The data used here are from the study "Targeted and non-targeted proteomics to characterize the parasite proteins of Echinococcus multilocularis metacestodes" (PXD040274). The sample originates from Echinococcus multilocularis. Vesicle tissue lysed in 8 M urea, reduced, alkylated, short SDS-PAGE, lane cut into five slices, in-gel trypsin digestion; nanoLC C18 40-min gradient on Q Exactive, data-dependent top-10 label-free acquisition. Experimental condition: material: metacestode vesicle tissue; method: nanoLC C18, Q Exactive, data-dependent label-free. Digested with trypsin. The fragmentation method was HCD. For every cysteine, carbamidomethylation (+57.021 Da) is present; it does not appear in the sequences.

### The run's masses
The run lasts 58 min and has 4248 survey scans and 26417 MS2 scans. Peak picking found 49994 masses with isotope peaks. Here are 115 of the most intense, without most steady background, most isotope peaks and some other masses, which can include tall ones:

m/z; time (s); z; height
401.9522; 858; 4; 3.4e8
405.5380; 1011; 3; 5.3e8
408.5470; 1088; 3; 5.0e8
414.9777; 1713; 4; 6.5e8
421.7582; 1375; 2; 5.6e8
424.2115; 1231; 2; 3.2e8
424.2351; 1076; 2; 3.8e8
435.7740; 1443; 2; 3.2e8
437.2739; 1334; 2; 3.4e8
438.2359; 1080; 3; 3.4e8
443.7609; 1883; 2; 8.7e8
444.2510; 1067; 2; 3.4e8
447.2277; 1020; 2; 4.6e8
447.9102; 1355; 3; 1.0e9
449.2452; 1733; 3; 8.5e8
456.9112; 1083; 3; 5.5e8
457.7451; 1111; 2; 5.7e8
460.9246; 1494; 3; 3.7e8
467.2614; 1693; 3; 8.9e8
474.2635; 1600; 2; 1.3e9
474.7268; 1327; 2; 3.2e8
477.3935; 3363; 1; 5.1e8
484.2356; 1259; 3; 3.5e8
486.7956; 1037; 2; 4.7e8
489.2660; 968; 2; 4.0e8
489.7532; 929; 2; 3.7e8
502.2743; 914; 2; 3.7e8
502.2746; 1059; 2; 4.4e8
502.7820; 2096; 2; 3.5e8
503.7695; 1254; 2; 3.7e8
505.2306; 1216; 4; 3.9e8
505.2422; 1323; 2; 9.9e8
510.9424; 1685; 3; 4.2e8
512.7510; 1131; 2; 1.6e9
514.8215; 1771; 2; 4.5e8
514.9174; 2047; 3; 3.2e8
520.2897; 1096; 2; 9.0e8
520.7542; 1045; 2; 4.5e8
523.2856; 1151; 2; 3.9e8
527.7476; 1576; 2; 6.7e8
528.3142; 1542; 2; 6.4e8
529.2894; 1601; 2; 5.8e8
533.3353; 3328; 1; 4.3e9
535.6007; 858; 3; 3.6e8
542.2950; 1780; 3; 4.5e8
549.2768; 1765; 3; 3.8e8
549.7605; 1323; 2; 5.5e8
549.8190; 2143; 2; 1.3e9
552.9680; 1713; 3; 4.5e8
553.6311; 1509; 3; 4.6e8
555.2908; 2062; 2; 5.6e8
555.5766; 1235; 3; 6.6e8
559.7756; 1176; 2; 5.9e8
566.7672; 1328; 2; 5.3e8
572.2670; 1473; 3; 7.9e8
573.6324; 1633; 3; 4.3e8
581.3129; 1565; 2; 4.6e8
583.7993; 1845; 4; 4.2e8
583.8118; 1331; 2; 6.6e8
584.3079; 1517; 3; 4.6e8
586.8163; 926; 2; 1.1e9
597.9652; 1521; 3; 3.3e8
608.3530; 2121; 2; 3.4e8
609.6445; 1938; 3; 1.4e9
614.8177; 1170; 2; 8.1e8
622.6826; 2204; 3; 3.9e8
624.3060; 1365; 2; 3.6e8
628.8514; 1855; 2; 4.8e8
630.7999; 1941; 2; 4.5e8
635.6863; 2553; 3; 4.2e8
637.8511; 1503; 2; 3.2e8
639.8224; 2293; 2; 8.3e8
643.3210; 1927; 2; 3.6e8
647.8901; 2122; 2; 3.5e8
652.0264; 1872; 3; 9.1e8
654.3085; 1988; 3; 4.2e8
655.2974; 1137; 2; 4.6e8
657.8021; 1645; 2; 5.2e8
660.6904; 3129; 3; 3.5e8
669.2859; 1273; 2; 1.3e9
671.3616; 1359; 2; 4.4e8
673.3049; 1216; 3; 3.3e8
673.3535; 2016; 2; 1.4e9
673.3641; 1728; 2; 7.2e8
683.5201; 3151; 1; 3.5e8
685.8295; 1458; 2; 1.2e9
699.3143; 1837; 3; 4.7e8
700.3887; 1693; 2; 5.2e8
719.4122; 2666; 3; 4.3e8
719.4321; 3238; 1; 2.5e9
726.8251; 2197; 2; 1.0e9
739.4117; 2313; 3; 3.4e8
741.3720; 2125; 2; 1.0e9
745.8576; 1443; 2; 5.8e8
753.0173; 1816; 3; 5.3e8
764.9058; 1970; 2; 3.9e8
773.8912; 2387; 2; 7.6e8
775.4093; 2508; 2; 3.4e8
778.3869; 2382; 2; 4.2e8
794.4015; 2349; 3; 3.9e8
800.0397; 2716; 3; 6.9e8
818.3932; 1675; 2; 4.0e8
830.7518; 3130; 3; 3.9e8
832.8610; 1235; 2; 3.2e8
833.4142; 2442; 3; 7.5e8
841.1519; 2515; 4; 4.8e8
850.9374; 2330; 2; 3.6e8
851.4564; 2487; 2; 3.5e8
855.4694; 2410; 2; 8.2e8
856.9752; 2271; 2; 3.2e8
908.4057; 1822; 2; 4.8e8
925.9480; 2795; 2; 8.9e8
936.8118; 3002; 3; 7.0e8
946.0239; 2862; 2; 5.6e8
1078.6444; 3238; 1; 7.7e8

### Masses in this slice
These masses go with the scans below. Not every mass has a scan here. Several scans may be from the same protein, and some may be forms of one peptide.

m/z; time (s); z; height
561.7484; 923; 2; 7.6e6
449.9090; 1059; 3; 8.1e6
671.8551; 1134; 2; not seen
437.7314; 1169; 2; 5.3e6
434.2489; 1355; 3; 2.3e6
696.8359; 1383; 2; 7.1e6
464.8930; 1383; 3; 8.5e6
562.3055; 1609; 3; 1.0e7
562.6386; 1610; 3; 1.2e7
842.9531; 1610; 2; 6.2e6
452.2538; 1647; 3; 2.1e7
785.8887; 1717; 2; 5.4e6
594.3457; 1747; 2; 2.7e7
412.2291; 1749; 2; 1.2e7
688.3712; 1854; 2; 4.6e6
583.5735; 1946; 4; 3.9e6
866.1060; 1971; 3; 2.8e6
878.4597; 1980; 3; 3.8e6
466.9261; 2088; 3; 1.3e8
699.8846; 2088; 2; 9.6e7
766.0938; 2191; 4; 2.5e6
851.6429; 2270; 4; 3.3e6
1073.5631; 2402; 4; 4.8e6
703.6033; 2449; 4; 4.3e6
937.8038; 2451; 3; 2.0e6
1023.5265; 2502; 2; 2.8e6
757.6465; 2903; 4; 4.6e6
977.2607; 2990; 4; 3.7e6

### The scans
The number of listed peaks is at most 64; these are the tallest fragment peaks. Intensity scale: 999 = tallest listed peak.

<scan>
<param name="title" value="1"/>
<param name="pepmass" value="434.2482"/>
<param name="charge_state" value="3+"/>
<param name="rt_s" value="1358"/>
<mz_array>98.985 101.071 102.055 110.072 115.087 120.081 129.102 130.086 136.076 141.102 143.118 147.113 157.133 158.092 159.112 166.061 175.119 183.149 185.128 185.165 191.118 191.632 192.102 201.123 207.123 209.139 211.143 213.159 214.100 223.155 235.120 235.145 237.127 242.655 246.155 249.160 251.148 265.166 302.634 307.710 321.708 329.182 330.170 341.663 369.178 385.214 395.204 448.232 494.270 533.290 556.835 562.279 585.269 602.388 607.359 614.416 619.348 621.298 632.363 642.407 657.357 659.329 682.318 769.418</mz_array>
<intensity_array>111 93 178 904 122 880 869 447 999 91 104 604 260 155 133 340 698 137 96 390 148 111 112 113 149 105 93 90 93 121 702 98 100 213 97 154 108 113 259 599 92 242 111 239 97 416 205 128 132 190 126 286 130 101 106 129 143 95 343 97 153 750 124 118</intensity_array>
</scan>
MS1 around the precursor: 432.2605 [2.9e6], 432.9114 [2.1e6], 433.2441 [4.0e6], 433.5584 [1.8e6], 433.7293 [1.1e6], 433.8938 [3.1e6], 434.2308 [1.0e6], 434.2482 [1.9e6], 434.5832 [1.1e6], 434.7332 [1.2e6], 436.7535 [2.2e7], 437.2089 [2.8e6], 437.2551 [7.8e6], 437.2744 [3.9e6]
Proposed peptide: KRFPLPNCIR
Est. probability: 0.99
Could also be: none found
Assigned peaks: 175.119 -> y1, 448.232 -> y3, 562.279 -> y4, 659.329 -> y5, 330.170 -> y5^2+, 265.166 -> b4^2+, 642.407 -> b5, 321.708 -> b5^2+, 158.092 -> y1-NH3, 614.416 -> a5, 120.081 -> imm(F)

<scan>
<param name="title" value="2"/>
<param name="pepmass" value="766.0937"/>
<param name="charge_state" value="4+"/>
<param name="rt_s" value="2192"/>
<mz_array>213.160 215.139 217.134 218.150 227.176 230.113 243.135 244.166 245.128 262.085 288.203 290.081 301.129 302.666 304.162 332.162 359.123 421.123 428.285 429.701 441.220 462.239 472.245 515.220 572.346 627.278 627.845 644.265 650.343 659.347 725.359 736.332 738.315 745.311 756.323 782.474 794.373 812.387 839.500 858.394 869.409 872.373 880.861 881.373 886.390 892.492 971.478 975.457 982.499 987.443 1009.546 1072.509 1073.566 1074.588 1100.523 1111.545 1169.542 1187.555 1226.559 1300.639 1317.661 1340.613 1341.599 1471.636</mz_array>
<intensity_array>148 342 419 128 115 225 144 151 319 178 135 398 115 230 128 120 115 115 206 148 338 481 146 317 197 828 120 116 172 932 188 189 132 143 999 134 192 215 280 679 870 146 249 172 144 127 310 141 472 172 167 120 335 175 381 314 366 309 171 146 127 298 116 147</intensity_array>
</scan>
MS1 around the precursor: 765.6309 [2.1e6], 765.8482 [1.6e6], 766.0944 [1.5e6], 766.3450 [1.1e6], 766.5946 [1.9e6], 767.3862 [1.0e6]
Proposed peptide: LTEERNDLESLCEMNDELLEGEHER picked at isotope +1
Est. probability: 0.99
Could also be: none found
Assigned peaks: 304.162 -> y2, 441.220 -> y3, 627.278 -> y5, 756.323 -> y6, 869.409 -> y7, 982.499 -> y8, 1111.545 -> y9, 1226.559 -> y10, 1340.613 -> y11, 1471.636 -> y12, 736.332 -> y12^2+, 880.861 -> y14^2+, 215.139 -> b2, 858.394 -> b7, 429.701 -> b7^2+, 971.478 -> b8, 1100.523 -> b9, 1187.555 -> b10, 1300.639 -> b11, 738.315 -> y6-H2O, 725.359 -> b6-H2O, 1169.542 -> b10-H2O, 227.176 -> LL internal, 243.135 -> LE internal, 262.085 -> CE-CO internal, 290.081 -> CE internal, 421.123 -> CEM internal, 515.220 -> ERND internal

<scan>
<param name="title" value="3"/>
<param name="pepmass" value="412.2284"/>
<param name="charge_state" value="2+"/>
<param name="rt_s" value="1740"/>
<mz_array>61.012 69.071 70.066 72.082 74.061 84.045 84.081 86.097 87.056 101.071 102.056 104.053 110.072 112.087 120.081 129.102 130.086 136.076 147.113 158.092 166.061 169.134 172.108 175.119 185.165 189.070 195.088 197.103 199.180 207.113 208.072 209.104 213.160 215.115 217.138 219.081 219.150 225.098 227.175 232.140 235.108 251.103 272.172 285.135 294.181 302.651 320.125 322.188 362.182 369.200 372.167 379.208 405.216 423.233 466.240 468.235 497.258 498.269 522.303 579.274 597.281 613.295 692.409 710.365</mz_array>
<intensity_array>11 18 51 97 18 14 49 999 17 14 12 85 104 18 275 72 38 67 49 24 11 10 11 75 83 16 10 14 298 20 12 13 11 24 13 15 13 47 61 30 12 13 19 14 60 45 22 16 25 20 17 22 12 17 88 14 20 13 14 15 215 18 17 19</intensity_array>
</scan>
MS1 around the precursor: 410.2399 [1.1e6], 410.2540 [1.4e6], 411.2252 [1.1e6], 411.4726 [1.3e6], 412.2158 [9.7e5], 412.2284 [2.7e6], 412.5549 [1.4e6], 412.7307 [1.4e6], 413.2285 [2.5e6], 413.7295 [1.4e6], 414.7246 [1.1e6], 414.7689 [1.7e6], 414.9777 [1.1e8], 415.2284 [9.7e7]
Proposed peptide: MGLVTFR
Est. probability: 0.99
Could also be: none found
Assigned peaks: 175.119 -> y1, 322.188 -> y2, 423.233 -> y3, 522.303 -> y4, 692.409 -> y6, 189.070 -> b2, 158.092 -> y1-NH3, 185.165 -> LV-CO internal, 213.160 -> LV internal, 72.082 -> imm(V), 74.061 -> imm(T), 86.097 -> imm(L/I), 104.053 -> imm(M), 112.087 -> imm(R-NH3), 120.081 -> imm(F)

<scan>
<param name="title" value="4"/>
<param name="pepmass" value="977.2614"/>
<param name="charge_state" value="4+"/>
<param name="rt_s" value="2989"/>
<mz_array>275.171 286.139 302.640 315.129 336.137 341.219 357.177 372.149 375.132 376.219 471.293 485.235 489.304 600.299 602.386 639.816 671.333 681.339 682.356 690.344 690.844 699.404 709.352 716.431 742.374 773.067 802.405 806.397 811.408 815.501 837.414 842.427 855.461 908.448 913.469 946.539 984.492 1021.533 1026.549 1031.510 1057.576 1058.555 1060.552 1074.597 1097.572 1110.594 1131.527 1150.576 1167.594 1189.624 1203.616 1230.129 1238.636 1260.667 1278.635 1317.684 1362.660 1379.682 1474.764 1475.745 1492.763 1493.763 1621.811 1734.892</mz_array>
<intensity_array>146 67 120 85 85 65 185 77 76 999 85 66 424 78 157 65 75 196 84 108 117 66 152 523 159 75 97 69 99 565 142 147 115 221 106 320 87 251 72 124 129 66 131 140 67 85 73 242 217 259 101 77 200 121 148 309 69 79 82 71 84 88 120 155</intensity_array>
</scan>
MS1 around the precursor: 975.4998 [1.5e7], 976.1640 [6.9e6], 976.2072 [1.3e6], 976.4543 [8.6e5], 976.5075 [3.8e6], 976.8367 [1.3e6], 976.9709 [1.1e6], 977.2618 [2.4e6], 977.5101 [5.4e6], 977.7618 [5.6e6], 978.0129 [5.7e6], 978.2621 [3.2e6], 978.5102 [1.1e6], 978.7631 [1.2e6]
Proposed peptide: LSEELHQALEQTIELKEQVDAALGADQMVNILTQK
Est. probability: 0.99
Could also be: none found
Assigned peaks: 275.171 -> y2, 376.219 -> y3, 489.304 -> y4, 602.386 -> y5, 716.431 -> y6, 815.501 -> y7, 946.539 -> y8, 1074.597 -> y9, 1189.624 -> y10, 1260.667 -> y11, 1317.684 -> y12, 709.352 -> b6, 837.414 -> b7, 908.448 -> b8, 1021.533 -> b9, 1150.576 -> b10, 1278.635 -> b11, 639.816 -> b11^2+, 1379.682 -> b12, 690.344 -> b12^2+, 1492.763 -> b13, 1621.811 -> b14, 811.408 -> b14^2+, 1734.892 -> b15, 1060.552 -> b18^2+, 1167.594 -> b20^2+, 802.405 -> b21^3+, 1238.636 -> b22^2+, 471.293 -> y4-H2O, 699.404 -> y6-NH3, 1057.576 -> y9-NH3, 1362.660 -> b12-NH3, 681.339 -> b12-H2O^2+, 1474.764 -> b13-H2O, 1475.745 -> b13-NH3, 1230.129 -> b22-NH3^2+, 286.139 -> VDA internal, 315.129 -> ADQ internal, 341.219 -> NIL internal, 357.177 -> EQV internal, 372.149 -> GADQ internal, 375.132 -> DQM internal, 690.844 -> b12^2+ iso1, 1493.763 -> b13 iso1

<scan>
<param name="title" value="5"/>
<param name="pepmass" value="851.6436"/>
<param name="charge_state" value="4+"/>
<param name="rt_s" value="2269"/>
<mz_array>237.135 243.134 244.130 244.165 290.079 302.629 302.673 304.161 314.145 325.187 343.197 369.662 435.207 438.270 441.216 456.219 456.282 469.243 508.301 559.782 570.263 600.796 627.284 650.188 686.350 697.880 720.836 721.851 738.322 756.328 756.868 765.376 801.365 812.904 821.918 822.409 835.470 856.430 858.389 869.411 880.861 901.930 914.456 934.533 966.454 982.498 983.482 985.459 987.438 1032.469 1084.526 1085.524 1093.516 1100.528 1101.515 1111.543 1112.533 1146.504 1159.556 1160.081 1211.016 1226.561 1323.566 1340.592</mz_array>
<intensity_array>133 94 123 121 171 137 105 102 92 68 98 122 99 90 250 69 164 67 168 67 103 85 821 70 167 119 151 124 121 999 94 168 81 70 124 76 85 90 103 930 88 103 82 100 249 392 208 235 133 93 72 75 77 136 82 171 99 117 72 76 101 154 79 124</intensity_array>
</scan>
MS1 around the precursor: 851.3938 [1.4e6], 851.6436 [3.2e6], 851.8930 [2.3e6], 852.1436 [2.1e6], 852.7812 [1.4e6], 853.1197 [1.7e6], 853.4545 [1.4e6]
Proposed peptide: VDKLTEERNDLESLCEMNDELLEGEHER picked at isotope +1
Est. probability: 0.99
Could also be: none found
Assigned peaks: 304.161 -> y2, 441.216 -> y3, 570.263 -> y4, 627.284 -> y5, 314.145 -> y5^2+, 756.328 -> y6, 869.411 -> y7, 435.207 -> y7^2+, 982.498 -> y8, 1111.543 -> y9, 1226.561 -> y10, 1340.592 -> y11, 880.861 -> y14^2+, 343.197 -> b3, 456.282 -> b4, 600.796 -> b10^2+, 721.851 -> b12^2+, 765.376 -> b13^2+, 821.918 -> b14^2+, 901.930 -> b15^2+, 966.454 -> b16^2+, 1146.504 -> b19^2+, 1211.016 -> b20^2+, 738.322 -> y6-H2O, 369.662 -> y6-H2O^2+, 1093.516 -> y9-H2O, 1323.566 -> y11-NH3, 325.187 -> b3-H2O, 438.270 -> b4-H2O, 756.868 -> b13-NH3^2+, 812.904 -> b14-H2O^2+, 243.134 -> LE internal, 244.130 -> DK internal, 290.079 -> CE internal

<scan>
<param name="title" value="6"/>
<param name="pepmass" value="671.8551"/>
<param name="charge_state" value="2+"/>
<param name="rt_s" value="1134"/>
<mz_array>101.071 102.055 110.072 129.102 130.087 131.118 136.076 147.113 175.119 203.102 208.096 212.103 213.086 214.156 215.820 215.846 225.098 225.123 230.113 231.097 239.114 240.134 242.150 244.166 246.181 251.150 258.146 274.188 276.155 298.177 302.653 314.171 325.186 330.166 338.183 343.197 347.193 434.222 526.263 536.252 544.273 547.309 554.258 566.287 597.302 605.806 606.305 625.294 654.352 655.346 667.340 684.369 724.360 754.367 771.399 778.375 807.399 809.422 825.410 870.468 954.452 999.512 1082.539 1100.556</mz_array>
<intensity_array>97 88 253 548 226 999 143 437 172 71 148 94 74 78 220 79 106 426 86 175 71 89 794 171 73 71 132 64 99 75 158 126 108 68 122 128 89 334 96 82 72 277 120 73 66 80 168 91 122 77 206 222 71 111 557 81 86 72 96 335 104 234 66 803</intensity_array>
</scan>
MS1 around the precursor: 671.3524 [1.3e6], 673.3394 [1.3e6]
Proposed peptide: LQTEVSHLSAEK picked at isotope +1
Est. probability: 0.99
Could also be: none found
Assigned peaks: 147.113 -> y1, 276.155 -> y2, 347.193 -> y3, 434.222 -> y4, 547.309 -> y5, 684.369 -> y6, 771.399 -> y7, 870.468 -> y8, 999.512 -> y9, 1100.556 -> y10, 242.150 -> b2, 343.197 -> b3, 129.102 -> y1-H2O, 130.087 -> y1-NH3, 258.146 -> y2-H2O, 330.166 -> y3-NH3, 667.340 -> y6-NH3, 754.367 -> y7-NH3, 1082.539 -> y10-H2O, 605.806 -> y11-H2O^2+, 225.123 -> b2-NH3, 325.186 -> b3-H2O, 778.375 -> b7-NH3, 214.156 -> a2, 203.102 -> TE-CO internal, 212.103 -> QT-H2O internal, 213.086 -> TE-H2O internal, 225.098 -> SH internal, 230.113 -> QT internal, 231.097 -> TE internal, 251.150 -> HL internal, 338.183 -> SHL internal, 101.071 -> imm(Q), 102.055 -> imm(E), 110.072 -> imm(H), 606.305 -> y11-H2O^2+ iso1

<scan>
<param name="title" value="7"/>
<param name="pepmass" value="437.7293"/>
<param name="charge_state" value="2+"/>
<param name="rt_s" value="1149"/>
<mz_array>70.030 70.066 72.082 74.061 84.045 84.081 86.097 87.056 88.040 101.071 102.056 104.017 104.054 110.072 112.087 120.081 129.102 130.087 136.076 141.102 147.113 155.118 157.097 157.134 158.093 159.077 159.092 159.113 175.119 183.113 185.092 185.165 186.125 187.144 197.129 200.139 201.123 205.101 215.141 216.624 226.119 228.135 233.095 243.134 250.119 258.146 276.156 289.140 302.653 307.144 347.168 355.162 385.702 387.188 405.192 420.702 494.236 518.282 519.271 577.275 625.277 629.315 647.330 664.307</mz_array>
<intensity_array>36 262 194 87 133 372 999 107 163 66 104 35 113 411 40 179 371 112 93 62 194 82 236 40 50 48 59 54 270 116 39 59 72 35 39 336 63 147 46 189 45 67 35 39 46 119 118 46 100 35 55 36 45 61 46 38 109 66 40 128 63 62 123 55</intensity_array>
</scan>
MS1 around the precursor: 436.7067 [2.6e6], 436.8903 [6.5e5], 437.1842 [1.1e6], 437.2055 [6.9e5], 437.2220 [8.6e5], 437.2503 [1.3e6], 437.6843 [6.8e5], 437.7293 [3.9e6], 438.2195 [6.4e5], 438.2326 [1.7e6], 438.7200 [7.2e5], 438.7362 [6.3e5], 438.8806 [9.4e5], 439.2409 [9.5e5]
Proposed peptide: NLELEEK
Est. probability: 0.99
Could also be: none found
Assigned peaks: 147.113 -> y1, 276.156 -> y2, 518.282 -> y4, 647.330 -> y5, 228.135 -> b2, 129.102 -> y1-H2O, 130.087 -> y1-NH3, 258.146 -> y2-H2O, 387.188 -> y3-H2O, 629.315 -> y5-H2O, 87.056 -> a1, 200.139 -> a2, 84.045 -> imm(E-H2O), 84.081 -> imm(K-NH3), 86.097 -> imm(L/I), 102.056 -> imm(E)

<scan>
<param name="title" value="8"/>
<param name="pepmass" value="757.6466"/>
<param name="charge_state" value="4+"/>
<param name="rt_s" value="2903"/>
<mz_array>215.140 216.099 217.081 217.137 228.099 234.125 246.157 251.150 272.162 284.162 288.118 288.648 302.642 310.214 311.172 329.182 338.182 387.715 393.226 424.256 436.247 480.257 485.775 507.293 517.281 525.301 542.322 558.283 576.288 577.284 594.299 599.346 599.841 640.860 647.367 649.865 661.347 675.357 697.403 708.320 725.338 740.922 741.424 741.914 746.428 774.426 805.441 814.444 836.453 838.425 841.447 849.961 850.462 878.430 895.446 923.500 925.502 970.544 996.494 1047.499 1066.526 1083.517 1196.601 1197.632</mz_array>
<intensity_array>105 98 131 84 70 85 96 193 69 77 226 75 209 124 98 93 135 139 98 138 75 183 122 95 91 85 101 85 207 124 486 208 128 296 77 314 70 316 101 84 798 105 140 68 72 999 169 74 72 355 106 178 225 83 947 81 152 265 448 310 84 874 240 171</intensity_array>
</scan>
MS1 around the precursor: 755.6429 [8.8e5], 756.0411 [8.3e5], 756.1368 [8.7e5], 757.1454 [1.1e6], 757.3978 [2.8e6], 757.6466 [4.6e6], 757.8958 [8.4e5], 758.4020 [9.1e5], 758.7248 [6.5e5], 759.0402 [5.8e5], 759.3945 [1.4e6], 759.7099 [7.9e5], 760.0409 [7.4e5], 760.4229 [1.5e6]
Proposed peptide: IHTSHVVPVLNTLSEAMISTGIMNSFAR picked at isotope +2
Est. probability: 0.99
Could also be: none found
Assigned peaks: 246.157 -> y2, 393.226 -> y3, 480.257 -> y4, 594.299 -> y5, 725.338 -> y6, 838.425 -> y7, 895.446 -> y8, 996.494 -> y9, 1083.517 -> y10, 1196.601 -> y11, 251.150 -> b2, 576.288 -> b5, 288.648 -> b5^2+, 675.357 -> b6, 338.182 -> b6^2+, 774.426 -> b7, 387.715 -> b7^2+, 436.247 -> b8^2+, 970.544 -> b9, 485.775 -> b9^2+, 542.322 -> b10^2+, 599.346 -> b11^2+, 649.865 -> b12^2+, 814.444 -> b15^2+, 849.961 -> b16^2+, 708.320 -> y6-NH3, 558.283 -> b5-H2O, 329.182 -> b6-H2O^2+, 640.860 -> b12-H2O^2+, 697.403 -> b13-H2O^2+, 740.922 -> b14-H2O^2+, 805.441 -> b15-H2O^2+, 841.447 -> b16-NH3^2+, 647.367 -> a6, 746.428 -> a7, 215.140 -> TL internal, 216.099 -> NT internal, 217.081 -> SE internal, 272.162 -> TGI internal, 288.118 -> SEA internal, 310.214 -> PVL internal, 424.256 -> PVLN internal, 525.301 -> PVLNT internal, 741.424 -> b14-H2O^2+ iso1, 850.462 -> b16^2+ iso1

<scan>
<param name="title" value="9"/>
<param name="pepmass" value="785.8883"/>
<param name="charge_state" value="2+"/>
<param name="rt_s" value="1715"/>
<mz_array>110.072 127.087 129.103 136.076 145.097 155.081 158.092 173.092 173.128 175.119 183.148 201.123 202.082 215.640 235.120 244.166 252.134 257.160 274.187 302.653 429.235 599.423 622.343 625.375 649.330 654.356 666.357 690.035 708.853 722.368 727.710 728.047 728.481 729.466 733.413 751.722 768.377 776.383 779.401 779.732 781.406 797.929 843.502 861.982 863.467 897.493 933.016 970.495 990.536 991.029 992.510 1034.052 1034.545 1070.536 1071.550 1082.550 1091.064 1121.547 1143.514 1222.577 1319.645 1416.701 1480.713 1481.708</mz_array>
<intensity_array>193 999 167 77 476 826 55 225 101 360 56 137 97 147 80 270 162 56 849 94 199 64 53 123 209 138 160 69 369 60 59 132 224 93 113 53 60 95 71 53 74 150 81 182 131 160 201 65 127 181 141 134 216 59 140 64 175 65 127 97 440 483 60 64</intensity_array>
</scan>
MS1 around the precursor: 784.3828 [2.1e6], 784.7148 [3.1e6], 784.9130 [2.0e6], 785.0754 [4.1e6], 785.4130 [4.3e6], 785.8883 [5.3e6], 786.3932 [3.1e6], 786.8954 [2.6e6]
Proposed peptide: GPPPTEETLPYDVR
Est. probability: 0.99
Could also be: none found
Assigned peaks: 175.119 -> y1, 274.187 -> y2, 649.330 -> y5, 863.467 -> y7, 992.510 -> y8, 1121.547 -> y9, 1319.645 -> y11, 1416.701 -> y12, 708.853 -> y12^2+, 155.081 -> b2, 252.134 -> b3, 158.092 -> y1-NH3, 257.160 -> y2-NH3, 127.087 -> a2, 136.076 -> imm(Y)

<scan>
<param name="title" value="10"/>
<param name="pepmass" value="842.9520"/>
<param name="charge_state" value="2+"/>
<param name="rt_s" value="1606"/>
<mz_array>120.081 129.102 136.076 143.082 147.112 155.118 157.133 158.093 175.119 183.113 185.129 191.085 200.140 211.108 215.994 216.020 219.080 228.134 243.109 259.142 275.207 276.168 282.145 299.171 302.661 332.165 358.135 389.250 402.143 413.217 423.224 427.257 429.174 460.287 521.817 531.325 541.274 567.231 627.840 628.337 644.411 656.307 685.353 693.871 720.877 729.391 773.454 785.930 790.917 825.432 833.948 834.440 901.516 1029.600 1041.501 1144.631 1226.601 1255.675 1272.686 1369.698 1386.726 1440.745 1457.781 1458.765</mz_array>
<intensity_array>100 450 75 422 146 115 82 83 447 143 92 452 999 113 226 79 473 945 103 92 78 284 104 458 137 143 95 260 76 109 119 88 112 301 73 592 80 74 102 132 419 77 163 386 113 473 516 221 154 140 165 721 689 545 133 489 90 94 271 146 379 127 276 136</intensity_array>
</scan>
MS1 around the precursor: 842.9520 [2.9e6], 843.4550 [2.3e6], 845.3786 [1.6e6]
Proposed peptide: NLANQDKQEIAALTR
Est. probability: 0.99
Could also be: none found
Assigned peaks: 175.119 -> y1, 276.168 -> y2, 389.250 -> y3, 460.287 -> y4, 531.325 -> y5, 644.411 -> y6, 773.454 -> y7, 901.516 -> y8, 1029.600 -> y9, 1144.631 -> y10, 1272.686 -> y11, 1386.726 -> y12, 693.871 -> y12^2+, 1457.781 -> y13, 729.391 -> y13^2+, 785.930 -> y14^2+, 228.134 -> b2, 299.171 -> b3, 413.217 -> b4, 541.274 -> b5, 656.307 -> b6, 1041.501 -> b9, 158.093 -> y1-NH3, 259.142 -> y2-NH3, 1255.675 -> y11-NH3, 627.840 -> y11-H2O^2+, 628.337 -> y11-NH3^2+, 1369.698 -> y12-NH3, 685.353 -> y12-NH3^2+, 1440.745 -> y13-NH3, 720.877 -> y13-NH3^2+, 211.108 -> b2-NH3, 282.145 -> b3-NH3, 200.140 -> a2, 833.948 -> precursor-H2O^2+, 834.440 -> precursor-NH3^2+, 143.082 -> AA internal, 157.133 -> LA-CO internal, 185.129 -> LA internal, 243.109 -> NQ internal, 358.135 -> NQD internal, 429.174 -> ANQD internal

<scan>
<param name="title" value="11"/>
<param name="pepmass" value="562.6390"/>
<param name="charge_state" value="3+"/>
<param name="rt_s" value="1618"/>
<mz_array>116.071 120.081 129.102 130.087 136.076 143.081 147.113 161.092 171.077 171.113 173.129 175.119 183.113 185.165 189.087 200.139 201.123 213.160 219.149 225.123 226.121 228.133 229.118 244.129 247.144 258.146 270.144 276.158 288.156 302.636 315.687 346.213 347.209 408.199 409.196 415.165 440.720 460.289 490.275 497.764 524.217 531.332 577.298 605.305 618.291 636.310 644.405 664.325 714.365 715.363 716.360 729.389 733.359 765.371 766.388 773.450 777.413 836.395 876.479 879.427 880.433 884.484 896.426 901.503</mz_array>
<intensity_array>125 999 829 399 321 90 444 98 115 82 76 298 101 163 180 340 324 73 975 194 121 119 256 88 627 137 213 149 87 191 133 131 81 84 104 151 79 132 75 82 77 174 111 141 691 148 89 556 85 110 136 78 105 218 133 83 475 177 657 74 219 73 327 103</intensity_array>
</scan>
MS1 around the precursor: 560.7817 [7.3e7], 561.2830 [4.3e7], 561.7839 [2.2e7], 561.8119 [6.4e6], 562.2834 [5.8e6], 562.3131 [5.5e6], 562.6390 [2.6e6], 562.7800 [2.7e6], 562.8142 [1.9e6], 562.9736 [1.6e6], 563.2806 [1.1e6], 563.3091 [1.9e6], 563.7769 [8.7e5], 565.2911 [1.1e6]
Proposed peptide: NLANQDKQEIAALTR picked at isotope +1
Est. probability: 0.90
Could also be: none found
Assigned peaks: 175.119 -> y1, 460.289 -> y4, 531.332 -> y5, 644.405 -> y6, 773.450 -> y7, 901.503 -> y8, 729.389 -> y13^2+, 228.133 -> b2, 884.484 -> y8-NH3, 777.413 -> y14-NH3^2+, 766.388 -> b7-H2O, 200.139 -> a2

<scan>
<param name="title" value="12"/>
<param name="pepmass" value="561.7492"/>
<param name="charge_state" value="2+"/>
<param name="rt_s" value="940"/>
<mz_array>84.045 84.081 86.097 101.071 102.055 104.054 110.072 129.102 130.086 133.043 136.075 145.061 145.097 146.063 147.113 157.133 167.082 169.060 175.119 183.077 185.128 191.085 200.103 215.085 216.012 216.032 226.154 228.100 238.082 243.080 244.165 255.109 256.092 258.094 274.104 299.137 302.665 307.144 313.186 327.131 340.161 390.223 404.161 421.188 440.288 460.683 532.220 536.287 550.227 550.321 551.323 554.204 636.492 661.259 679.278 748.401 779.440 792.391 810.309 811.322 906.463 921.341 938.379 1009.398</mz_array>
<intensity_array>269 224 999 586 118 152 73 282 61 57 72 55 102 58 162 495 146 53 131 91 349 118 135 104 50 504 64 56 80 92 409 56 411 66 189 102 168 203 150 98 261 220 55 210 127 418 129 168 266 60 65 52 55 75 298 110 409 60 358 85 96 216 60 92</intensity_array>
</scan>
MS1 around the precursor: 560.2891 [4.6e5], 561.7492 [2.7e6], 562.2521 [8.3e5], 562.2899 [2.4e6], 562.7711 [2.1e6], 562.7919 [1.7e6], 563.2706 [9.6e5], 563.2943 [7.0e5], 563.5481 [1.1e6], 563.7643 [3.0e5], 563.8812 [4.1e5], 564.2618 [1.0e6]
Proposed peptide: LAQMEENCK
Est. probability: 0.99
Could also be: none found
Assigned peaks: 147.113 -> y1, 307.144 -> y2, 421.188 -> y3, 550.227 -> y4, 679.278 -> y5, 810.309 -> y6, 938.379 -> y7, 1009.398 -> y8, 185.128 -> b2, 313.186 -> b3, 129.102 -> y1-H2O, 130.086 -> y1-NH3, 404.161 -> y3-NH3, 532.220 -> y4-H2O, 661.259 -> y5-H2O, 921.341 -> y7-NH3, 460.683 -> y7-H2O^2+, 157.133 -> a2, 200.103 -> AQ internal, 84.045 -> imm(E-H2O), 84.081 -> imm(K-NH3), 86.097 -> imm(L/I), 101.071 -> imm(Q), 102.055 -> imm(E), 104.054 -> imm(M), 133.043 -> imm(C(cam))

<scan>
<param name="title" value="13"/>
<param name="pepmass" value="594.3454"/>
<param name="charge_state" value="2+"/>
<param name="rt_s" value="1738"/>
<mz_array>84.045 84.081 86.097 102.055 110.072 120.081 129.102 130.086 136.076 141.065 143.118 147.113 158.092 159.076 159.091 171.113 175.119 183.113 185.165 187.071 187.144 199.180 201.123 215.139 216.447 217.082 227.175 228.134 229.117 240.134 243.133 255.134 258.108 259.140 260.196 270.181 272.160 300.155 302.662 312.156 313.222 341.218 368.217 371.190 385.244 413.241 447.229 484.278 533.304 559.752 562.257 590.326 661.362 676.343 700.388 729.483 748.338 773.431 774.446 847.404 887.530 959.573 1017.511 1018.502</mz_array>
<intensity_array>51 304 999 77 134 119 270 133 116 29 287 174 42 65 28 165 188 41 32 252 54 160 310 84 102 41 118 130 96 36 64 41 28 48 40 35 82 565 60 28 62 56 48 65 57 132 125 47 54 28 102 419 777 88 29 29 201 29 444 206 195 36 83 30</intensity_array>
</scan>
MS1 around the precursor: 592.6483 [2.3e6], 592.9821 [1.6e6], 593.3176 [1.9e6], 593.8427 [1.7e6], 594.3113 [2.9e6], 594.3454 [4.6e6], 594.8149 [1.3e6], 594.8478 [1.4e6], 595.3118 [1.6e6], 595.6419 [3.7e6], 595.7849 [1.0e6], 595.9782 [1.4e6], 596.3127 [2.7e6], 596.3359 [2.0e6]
Proposed peptide: GEILIAGGSITR picked at isotope +1
Est. probability: 0.90
Could also be: DLTEKLEVIK (0.05)
Assigned peaks for the first candidate: 175.119 -> y1, 533.304 -> y5, 590.326 -> y6, 661.362 -> y7, 774.446 -> y8, 887.530 -> y9, 187.071 -> b2, 300.155 -> b3, 413.241 -> b4, 158.092 -> y1-NH3, 259.140 -> y2-NH3, 159.076 -> a2, 272.160 -> a3, 385.244 -> a4, 183.113 -> SI-H2O internal, 187.144 -> IT-CO internal, 199.180 -> IL-CO internal, 201.123 -> SI internal, 215.139 -> IT internal, 227.175 -> IL internal, 243.133 -> EI internal, 84.045 -> imm(E-H2O), 86.097 -> imm(L/I), 102.055 -> imm(E)

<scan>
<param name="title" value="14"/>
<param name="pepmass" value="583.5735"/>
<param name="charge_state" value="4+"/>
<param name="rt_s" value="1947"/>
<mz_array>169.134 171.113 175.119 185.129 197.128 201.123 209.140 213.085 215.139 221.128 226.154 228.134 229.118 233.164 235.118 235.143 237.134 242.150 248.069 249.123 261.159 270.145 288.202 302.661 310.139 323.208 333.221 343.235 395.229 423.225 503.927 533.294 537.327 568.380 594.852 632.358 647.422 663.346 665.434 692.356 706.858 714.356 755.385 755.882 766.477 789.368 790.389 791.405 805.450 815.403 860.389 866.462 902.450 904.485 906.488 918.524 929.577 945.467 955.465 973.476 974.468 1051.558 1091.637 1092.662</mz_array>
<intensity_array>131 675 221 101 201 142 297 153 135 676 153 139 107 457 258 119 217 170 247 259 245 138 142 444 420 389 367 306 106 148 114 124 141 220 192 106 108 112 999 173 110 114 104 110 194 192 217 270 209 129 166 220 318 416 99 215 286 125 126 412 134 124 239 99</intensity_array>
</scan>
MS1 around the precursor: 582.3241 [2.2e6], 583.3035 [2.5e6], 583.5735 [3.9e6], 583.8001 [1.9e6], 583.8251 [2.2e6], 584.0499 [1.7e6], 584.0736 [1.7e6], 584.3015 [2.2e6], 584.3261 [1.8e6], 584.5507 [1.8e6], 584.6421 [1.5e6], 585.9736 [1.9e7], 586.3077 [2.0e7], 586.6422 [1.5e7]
Proposed peptide: GLASTSGFHTALPPDLTPPKPVK
Est. probability: 0.90
Could also be: none found
Assigned peaks: 343.235 -> y3, 568.380 -> y5, 665.434 -> y6, 333.221 -> y6^2+, 766.477 -> y7, 1091.637 -> y10, 594.852 -> y11^2+, 171.113 -> b2, 242.150 -> b3, 310.139 -> PPD internal, 323.208 -> PPK internal, 423.225 -> LPPD internal

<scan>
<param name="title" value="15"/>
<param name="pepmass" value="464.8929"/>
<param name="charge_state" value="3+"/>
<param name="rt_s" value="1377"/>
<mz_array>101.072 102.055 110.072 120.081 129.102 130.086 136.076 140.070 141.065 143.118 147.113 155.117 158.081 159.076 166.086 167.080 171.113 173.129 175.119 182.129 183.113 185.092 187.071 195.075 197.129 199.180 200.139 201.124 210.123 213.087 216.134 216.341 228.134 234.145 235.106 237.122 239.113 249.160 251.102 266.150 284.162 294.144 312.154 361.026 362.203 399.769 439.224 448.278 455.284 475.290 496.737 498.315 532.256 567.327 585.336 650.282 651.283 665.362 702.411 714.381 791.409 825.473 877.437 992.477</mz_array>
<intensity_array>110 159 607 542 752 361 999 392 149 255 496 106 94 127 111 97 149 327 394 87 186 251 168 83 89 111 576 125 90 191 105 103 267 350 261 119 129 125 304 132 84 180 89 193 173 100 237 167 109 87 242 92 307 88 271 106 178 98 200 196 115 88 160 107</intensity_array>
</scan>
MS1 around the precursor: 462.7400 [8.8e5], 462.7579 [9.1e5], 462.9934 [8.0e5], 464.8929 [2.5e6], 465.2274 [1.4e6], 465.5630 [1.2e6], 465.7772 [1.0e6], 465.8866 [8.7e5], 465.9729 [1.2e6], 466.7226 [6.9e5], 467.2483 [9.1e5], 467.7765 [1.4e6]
Proposed peptide: ETVADYEHTISK
Est. probability: 0.99
Could also be: none found
Assigned peaks: 147.113 -> y1, 234.145 -> y2, 448.278 -> y4, 585.336 -> y5, 714.381 -> y6, 877.437 -> y7, 439.224 -> y7^2+, 992.477 -> y8, 496.737 -> y8^2+, 532.256 -> y9^2+, 129.102 -> y1-H2O, 130.086 -> y1-NH3, 216.134 -> y2-H2O, 567.327 -> y5-H2O, 284.162 -> y5-H2O^2+, 213.087 -> b2-H2O, 312.154 -> b3-H2O, 102.055 -> a1, 110.072 -> imm(H), 136.076 -> imm(Y)

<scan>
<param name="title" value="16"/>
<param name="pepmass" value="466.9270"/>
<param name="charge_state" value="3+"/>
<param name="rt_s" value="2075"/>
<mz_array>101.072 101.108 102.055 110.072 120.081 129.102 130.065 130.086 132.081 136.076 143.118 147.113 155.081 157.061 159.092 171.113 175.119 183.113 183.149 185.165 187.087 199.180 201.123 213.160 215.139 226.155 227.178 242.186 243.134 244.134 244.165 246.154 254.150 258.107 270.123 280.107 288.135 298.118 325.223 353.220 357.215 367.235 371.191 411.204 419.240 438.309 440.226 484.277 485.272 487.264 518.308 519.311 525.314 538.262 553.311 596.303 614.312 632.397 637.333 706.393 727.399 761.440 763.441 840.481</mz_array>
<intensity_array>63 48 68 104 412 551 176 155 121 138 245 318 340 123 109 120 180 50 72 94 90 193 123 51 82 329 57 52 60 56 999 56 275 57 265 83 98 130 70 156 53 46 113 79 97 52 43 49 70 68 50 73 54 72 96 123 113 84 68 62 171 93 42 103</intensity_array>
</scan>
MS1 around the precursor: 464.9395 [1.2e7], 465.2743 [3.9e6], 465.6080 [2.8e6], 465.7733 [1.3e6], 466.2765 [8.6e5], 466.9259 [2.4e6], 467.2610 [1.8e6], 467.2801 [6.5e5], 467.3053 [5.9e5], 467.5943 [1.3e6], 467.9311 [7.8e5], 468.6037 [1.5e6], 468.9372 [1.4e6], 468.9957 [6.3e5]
Proposed peptide: QLELAEQIDLAR
Est. probability: 0.50
Could also be: IKDINDPLLNDK picked at isotope +1 (0.05)
Assigned peaks for the first candidate: 175.119 -> y1, 246.154 -> y2, 371.191 -> b3, 484.277 -> b4, 101.072 -> a1, 102.055 -> imm(E)

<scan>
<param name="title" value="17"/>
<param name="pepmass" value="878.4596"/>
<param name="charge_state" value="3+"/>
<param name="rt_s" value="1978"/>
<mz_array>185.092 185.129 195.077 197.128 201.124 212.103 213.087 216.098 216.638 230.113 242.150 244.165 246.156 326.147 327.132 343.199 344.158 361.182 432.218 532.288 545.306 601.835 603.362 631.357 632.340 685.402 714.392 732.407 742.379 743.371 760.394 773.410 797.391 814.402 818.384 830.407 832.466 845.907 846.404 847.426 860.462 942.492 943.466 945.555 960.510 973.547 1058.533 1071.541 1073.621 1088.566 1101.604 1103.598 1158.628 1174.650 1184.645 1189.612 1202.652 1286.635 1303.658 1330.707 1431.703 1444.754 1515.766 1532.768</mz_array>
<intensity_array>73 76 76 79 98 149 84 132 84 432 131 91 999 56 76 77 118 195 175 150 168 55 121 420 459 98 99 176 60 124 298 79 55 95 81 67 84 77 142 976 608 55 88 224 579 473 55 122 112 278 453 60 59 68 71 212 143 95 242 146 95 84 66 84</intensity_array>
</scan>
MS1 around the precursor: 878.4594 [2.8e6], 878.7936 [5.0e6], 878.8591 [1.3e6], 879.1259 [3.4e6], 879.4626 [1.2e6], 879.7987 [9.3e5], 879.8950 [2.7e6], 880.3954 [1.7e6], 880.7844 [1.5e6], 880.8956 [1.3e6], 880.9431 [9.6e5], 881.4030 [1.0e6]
Proposed peptide: FREVVTQLQTQNTQLSQSLADAR
Est. probability: 0.99
Could also be: none found
Assigned peaks: 246.156 -> y2, 361.182 -> y3, 432.218 -> y4, 545.306 -> y5, 632.340 -> y6, 760.394 -> y7, 847.426 -> y8, 960.510 -> y9, 1088.566 -> y10, 1189.612 -> y11, 1303.658 -> y12, 1532.768 -> y14, 532.288 -> b4, 631.357 -> b5, 732.407 -> b6, 860.462 -> b7, 973.547 -> b8, 1101.604 -> b9, 1202.652 -> b10, 601.835 -> b10^2+, 1330.707 -> b11, 1444.754 -> b12, 773.410 -> b13^2+, 344.158 -> y3-NH3, 742.379 -> y7-H2O, 743.371 -> y7-NH3, 830.407 -> y8-NH3, 942.492 -> y9-H2O, 1071.541 -> y10-NH3, 1286.635 -> y12-NH3, 714.392 -> b6-H2O, 1184.645 -> b10-H2O, 603.362 -> a5, 832.466 -> a7, 945.555 -> a8, 1174.650 -> a10, 185.129 -> LA internal, 201.124 -> VT internal, 212.103 -> TQ-H2O internal, 216.098 -> NT internal, 230.113 -> TQ internal, 242.150 -> QL internal, 343.199 -> TQL internal

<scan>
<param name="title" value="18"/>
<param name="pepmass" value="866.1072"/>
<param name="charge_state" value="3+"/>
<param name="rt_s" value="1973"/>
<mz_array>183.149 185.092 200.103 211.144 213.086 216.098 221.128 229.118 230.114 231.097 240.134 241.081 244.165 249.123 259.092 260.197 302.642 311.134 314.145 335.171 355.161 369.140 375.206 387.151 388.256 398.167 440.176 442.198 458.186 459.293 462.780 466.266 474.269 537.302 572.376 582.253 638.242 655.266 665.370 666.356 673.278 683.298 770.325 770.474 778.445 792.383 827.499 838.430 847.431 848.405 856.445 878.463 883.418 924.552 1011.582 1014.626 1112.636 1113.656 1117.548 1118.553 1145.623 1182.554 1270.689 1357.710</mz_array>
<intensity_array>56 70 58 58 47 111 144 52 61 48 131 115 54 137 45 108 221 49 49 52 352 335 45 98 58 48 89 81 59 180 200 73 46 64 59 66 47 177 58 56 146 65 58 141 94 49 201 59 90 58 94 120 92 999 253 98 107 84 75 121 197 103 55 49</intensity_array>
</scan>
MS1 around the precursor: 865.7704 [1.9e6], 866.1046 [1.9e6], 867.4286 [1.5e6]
Proposed peptide: EEQANTPLPAADSGTTSPGPTLAQLK picked at isotope +2
Est. probability: 0.99
Could also be: none found
Assigned peaks: 260.197 -> y2, 388.256 -> y3, 459.293 -> y4, 572.376 -> y5, 770.474 -> y7, 827.499 -> y8, 924.552 -> y9, 462.780 -> y9^2+, 1011.582 -> y10, 1112.636 -> y11, 1270.689 -> y13, 856.445 -> y18^2+, 259.092 -> b2, 387.151 -> b3, 458.186 -> b4, 673.278 -> b6, 770.325 -> b7, 883.418 -> b8, 847.431 -> y18-H2O^2+, 241.081 -> b2-H2O, 369.140 -> b3-H2O, 440.176 -> b4-H2O, 655.266 -> b6-H2O, 231.097 -> a2, 183.149 -> PL-CO internal, 185.092 -> SP internal, 200.103 -> QA internal, 211.144 -> PL internal, 216.098 -> NT internal, 240.134 -> PAA internal, 314.145 -> QAN internal, 355.161 -> PAAD internal, 466.266 -> PGPTL internal, 537.302 -> PGPTLA internal

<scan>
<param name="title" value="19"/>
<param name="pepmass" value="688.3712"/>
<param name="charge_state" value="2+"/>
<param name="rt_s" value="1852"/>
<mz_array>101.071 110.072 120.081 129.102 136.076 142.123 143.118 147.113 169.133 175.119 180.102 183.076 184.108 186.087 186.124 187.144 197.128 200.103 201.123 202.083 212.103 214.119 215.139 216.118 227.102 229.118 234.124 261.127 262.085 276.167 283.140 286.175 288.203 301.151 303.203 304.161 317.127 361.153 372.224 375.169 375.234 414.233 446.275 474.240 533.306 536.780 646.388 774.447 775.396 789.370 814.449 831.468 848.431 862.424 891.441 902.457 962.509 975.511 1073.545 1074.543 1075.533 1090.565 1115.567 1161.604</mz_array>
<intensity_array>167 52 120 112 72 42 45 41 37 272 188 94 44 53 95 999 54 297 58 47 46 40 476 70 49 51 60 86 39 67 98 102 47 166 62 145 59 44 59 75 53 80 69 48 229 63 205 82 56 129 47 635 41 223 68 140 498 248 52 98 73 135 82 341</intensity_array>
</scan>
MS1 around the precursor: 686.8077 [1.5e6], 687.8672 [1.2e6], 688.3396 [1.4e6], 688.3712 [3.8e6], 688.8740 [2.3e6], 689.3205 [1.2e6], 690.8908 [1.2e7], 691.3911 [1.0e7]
Proposed peptide: TIAQMGQLSASIR
Est. probability: 0.99
Could also be: none found
Assigned peaks: 175.119 -> y1, 288.203 -> y2, 375.234 -> y3, 446.275 -> y4, 533.306 -> y5, 646.388 -> y6, 774.447 -> y7, 831.468 -> y8, 962.509 -> y9, 1090.565 -> y10, 1161.604 -> y11, 215.139 -> b2, 286.175 -> b3, 414.233 -> b4, 814.449 -> y8-NH3, 1073.545 -> y10-NH3, 536.780 -> y10-H2O^2+, 197.128 -> b2-H2O, 187.144 -> a2, 186.087 -> GQ internal, 200.103 -> AQ internal, 201.123 -> LS internal, 317.127 -> QMG internal, 101.071 -> imm(Q)
Another precursor seems to contribute: IM(ox)NVIGEAIDER, 2+, precursor 688.35. Ions: 261.127 -> b2, 304.161 -> y2, 375.169 -> b3, 474.240 -> b4, 789.370 -> y7, 902.457 -> y8, 1115.567 -> y10

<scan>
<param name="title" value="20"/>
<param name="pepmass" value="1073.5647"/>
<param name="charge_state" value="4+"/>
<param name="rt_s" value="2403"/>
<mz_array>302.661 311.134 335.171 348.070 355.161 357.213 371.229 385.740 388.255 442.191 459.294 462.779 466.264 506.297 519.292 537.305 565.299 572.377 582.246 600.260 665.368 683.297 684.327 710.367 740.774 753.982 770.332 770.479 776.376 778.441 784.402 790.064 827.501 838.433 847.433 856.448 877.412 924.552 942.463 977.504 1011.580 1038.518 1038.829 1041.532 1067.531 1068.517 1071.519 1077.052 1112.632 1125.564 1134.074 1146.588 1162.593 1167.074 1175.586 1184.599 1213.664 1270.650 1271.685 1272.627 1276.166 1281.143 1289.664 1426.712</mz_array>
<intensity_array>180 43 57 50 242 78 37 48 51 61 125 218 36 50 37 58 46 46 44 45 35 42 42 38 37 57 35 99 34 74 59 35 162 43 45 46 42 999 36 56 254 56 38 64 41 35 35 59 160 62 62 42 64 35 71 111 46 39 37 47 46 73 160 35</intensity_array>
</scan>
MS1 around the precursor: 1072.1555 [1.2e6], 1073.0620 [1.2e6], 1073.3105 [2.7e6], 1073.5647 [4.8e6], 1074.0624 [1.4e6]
Proposed peptide: EKVEELTLENQILREEQANTPLPAADSGTTSPGPTLAQLK picked at isotope +2
Est. probability: 0.90
Could also be: none found
Assigned peaks: 388.255 -> y3, 459.294 -> y4, 572.377 -> y5, 770.479 -> y7, 385.740 -> y7^2+, 827.501 -> y8, 924.552 -> y9, 462.779 -> y9^2+, 1011.580 -> y10, 506.297 -> y10^2+, 1112.632 -> y11, 1213.664 -> y12, 856.448 -> y18^2+, 357.213 -> b3, 977.504 -> b16^2+, 1041.532 -> b17^2+, 1077.052 -> b18^2+, 1134.074 -> b19^2+, 1184.599 -> b20^2+, 790.064 -> b20^3+, 1289.664 -> b22^2+, 371.229 -> y3-NH3, 847.433 -> y18-H2O^2+, 710.367 -> b6-H2O, 1125.564 -> b19-NH3^2+, 1175.586 -> b20-H2O^2+, 1281.143 -> b22-NH3^2+, 355.161 -> PAAD internal, 442.191 -> PAADS internal, 466.264 -> PGPTL internal, 537.305 -> PGPTLA internal, 565.299 -> PLPAAD internal

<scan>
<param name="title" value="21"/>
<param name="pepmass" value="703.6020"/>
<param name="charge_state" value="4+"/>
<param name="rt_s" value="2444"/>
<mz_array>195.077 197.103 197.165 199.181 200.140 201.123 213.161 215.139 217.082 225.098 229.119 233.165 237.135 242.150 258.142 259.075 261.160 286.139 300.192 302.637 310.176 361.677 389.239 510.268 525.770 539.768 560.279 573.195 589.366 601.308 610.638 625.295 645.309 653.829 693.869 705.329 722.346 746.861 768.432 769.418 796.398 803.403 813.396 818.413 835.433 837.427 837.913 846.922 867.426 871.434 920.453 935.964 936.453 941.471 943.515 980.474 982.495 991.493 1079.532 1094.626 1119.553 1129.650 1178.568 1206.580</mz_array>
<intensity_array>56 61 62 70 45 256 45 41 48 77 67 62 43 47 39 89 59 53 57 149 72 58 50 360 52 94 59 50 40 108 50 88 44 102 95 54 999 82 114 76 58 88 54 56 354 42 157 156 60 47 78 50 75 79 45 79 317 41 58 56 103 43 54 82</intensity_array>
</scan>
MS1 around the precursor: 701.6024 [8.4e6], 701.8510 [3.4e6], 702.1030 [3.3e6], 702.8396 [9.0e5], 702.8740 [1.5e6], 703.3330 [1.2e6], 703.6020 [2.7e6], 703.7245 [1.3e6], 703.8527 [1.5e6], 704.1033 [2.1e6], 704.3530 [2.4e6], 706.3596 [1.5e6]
Proposed peptide: KLDAEQGAQHVEWLSHFLPDTFSR
Est. probability: 0.99
Could also be: none found
Assigned peaks: 510.268 -> y4, 625.295 -> y5, 722.346 -> y6, 361.677 -> y6^2+, 835.433 -> y7, 982.495 -> y8, 1119.553 -> y9, 560.279 -> y9^2+, 1206.580 -> y10, 867.426 -> y14^2+, 935.964 -> y15^2+, 813.396 -> b8, 941.471 -> b9, 539.768 -> b10^2+, 653.829 -> b12^2+, 746.861 -> b13^2+, 803.403 -> b14^2+, 846.922 -> b15^2+, 610.638 -> b16^3+, 705.329 -> y6-NH3, 818.413 -> y7-NH3, 991.493 -> y16-NH3^2+, 796.398 -> b8-NH3, 645.309 -> b12-NH3^2+, 837.913 -> b15-H2O^2+, 980.474 -> b17-NH3^2+, 197.103 -> SH-CO internal, 201.123 -> LS internal, 217.082 -> DT internal, 225.098 -> SH internal, 229.119 -> LD internal, 233.165 -> FL-CO internal, 237.135 -> HV internal, 261.160 -> FL internal

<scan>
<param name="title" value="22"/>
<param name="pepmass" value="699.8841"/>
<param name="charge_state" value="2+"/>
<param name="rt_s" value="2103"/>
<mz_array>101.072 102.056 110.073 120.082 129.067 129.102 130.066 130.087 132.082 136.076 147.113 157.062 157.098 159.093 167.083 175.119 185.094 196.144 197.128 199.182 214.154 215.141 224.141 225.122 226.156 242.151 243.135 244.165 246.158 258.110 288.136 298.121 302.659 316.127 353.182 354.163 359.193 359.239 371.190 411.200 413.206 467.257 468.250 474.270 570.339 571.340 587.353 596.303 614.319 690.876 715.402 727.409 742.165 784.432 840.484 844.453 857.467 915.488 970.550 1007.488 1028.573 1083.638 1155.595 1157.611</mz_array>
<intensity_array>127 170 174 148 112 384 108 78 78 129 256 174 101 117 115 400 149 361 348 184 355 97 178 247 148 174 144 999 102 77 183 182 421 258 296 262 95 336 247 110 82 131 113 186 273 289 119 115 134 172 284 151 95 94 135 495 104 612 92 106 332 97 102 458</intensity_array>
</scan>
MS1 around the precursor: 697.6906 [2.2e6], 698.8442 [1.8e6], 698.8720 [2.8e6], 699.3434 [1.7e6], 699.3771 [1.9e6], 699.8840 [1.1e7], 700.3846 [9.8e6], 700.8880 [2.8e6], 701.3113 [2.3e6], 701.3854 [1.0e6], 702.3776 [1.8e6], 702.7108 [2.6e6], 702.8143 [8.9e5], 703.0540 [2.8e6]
Proposed peptide: QLELAEQIDLAR
Est. probability: 0.99
Could also be: none found
Assigned peaks: 175.119 -> y1, 246.158 -> y2, 359.239 -> y3, 474.270 -> y4, 587.353 -> y5, 715.402 -> y6, 844.453 -> y7, 915.488 -> y8, 1028.573 -> y9, 1157.611 -> y10, 242.151 -> b2, 371.190 -> b3, 224.141 -> b2-H2O, 225.122 -> b2-NH3, 353.182 -> b3-H2O, 354.163 -> b3-NH3, 467.257 -> b4-NH3, 101.072 -> a1, 214.154 -> a2, 690.876 -> precursor-H2O^2+, 243.135 -> LE internal, 258.110 -> EQ internal, 102.056 -> imm(E)

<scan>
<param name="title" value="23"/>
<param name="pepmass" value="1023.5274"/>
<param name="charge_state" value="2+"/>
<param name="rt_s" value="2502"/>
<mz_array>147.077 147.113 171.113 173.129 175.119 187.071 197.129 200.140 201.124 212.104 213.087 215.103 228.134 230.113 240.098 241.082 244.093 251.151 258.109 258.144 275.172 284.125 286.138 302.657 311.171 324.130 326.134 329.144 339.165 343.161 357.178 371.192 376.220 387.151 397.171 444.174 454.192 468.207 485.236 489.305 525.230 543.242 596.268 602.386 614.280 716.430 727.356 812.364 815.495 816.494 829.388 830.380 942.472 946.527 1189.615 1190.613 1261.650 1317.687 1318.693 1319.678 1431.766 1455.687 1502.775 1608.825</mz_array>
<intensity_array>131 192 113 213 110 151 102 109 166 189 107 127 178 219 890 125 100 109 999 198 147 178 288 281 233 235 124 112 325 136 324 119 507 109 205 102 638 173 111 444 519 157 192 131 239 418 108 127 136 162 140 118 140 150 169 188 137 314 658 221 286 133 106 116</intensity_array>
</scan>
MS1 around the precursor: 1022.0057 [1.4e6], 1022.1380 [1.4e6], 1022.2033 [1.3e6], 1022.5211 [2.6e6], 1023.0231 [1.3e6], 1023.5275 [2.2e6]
Proposed peptide: EQVDAALGADQMVNILTQK picked at isotope +2
Est. probability: 0.90
Could also be: EQVDAALGADQ(deam)MVNILTQK picked at isotope +1 (0.10)
Assigned peaks for the first candidate: 147.113 -> y1, 275.172 -> y2, 376.220 -> y3, 489.305 -> y4, 602.386 -> y5, 716.430 -> y6, 815.495 -> y7, 1189.615 -> y10, 1317.687 -> y12, 258.109 -> b2, 357.178 -> b3, 543.242 -> b5, 614.280 -> b6, 727.356 -> b7, 258.144 -> y2-NH3, 240.098 -> b2-H2O, 241.082 -> b2-NH3, 339.165 -> b3-H2O, 454.192 -> b4-H2O, 525.230 -> b5-H2O, 596.268 -> b6-H2O, 230.113 -> a2, 171.113 -> LG internal, 187.071 -> DA internal, 200.140 -> QV-CO internal, 215.103 -> VD internal, 228.134 -> QV internal, 244.093 -> DQ internal, 286.138 -> VDA internal, 343.161 -> QVD internal, 371.192 -> DAAL internal, 816.494 -> y7 iso1, 1190.613 -> y10 iso1, 1318.693 -> y12 iso1

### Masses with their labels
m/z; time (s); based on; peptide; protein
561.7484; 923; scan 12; LAQMEENCK; Dynactin subunit 1 (A0A068XU45)
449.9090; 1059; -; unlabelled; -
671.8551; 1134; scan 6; LQTEVSHLSAEK picked at isotope +1; Dynactin subunit 1 (A0A068XU45)
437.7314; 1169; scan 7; NLELEEK; Dynactin subunit 1 (A0A068XU45)
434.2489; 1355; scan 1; KRFPLPNCIR; Dynactin subunit 1 (A0A068XU45)
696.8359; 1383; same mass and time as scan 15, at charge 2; ETVADYEHTISK; Dynactin subunit 1 (A0A068XU45)
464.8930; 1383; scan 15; ETVADYEHTISK; Dynactin subunit 1 (A0A068XU45)
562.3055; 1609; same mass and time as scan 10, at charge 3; NLANQDKQEIAALTR; Dynactin subunit 1 (A0A068XU45)
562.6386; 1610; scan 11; NLANQDKQEIAALTR picked at isotope +1; Dynactin subunit 1 (A0A068XU45)
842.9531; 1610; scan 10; NLANQDKQEIAALTR; Dynactin subunit 1 (A0A068XU45)
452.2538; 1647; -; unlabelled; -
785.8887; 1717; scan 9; GPPPTEETLPYDVR; Dynactin subunit 1 (A0A068XU45)
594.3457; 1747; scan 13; GEILIAGGSITR picked at isotope +1; long-chain-fatty-acid--CoA ligase (A0A068XW80)
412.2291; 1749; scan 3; MGLVTFR; Dynactin subunit 1 (A0A068XU45)
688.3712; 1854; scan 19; TIAQMGQLSASIR; Dynactin subunit 1 (A0A068XU45)
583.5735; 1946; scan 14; GLASTSGFHTALPPDLTPPKPVK; Dynactin subunit 1 (A0A068XU45)
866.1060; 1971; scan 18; EEQANTPLPAADSGTTSPGPTLAQLK picked at isotope +2; Dynactin subunit 1 (A0A068XU45)
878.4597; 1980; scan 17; FREVVTQLQTQNTQLSQSLADAR; Dynactin subunit 1 (A0A068XU45)
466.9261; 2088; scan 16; QLELAEQIDLAR (uncertain); Dynactin subunit 1 (A0A068XU45), if the peptide is right
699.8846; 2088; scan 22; QLELAEQIDLAR; Dynactin subunit 1 (A0A068XU45)
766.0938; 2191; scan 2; LTEERNDLESLCEMNDELLEGEHER picked at isotope +1; Dynactin subunit 1 (A0A068XU45)
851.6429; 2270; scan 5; VDKLTEERNDLESLCEMNDELLEGEHER picked at isotope +1; Dynactin subunit 1 (A0A068XU45)
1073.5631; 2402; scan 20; EKVEELTLENQILREEQANTPLPAADSGTTSPGPTLAQLK picked at isotope +2; Dynactin subunit 1 (A0A068XU45)
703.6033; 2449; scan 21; KLDAEQGAQHVEWLSHFLPDTFSR; Dynactin subunit 1 (A0A068XU45)
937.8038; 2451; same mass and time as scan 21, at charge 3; KLDAEQGAQHVEWLSHFLPDTFSR; Dynactin subunit 1 (A0A068XU45)
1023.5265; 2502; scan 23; EQVDAALGADQMVNILTQK picked at isotope +2; Dynactin subunit 1 (A0A068XU45)
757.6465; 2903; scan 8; IHTSHVVPVLNTLSEAMISTGIMNSFAR picked at isotope +2; Dynactin subunit 1 (A0A068XU45)
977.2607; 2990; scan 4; LSEELHQALEQTIELKEQVDAALGADQMVNILTQK; Dynactin subunit 1 (A0A068XU45)

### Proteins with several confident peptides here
- Scans 1, 2, 3, 4, 5, 6, 7, 8, 9, 10, 11, 12, 14, 15, 17, 18, 19, 20, 21, 22 and 23: 20 peptides of Dynactin subunit 1 (EmuJ_001179500, A0A068XU45). These scans cover residues 222-235, 276-284, 351-390, 401-422, 427-438, 441-522, 537-571, 621-644, 674-706, 808-835 and 877-889 of its 1407 residues. Scan 16 may belong here too.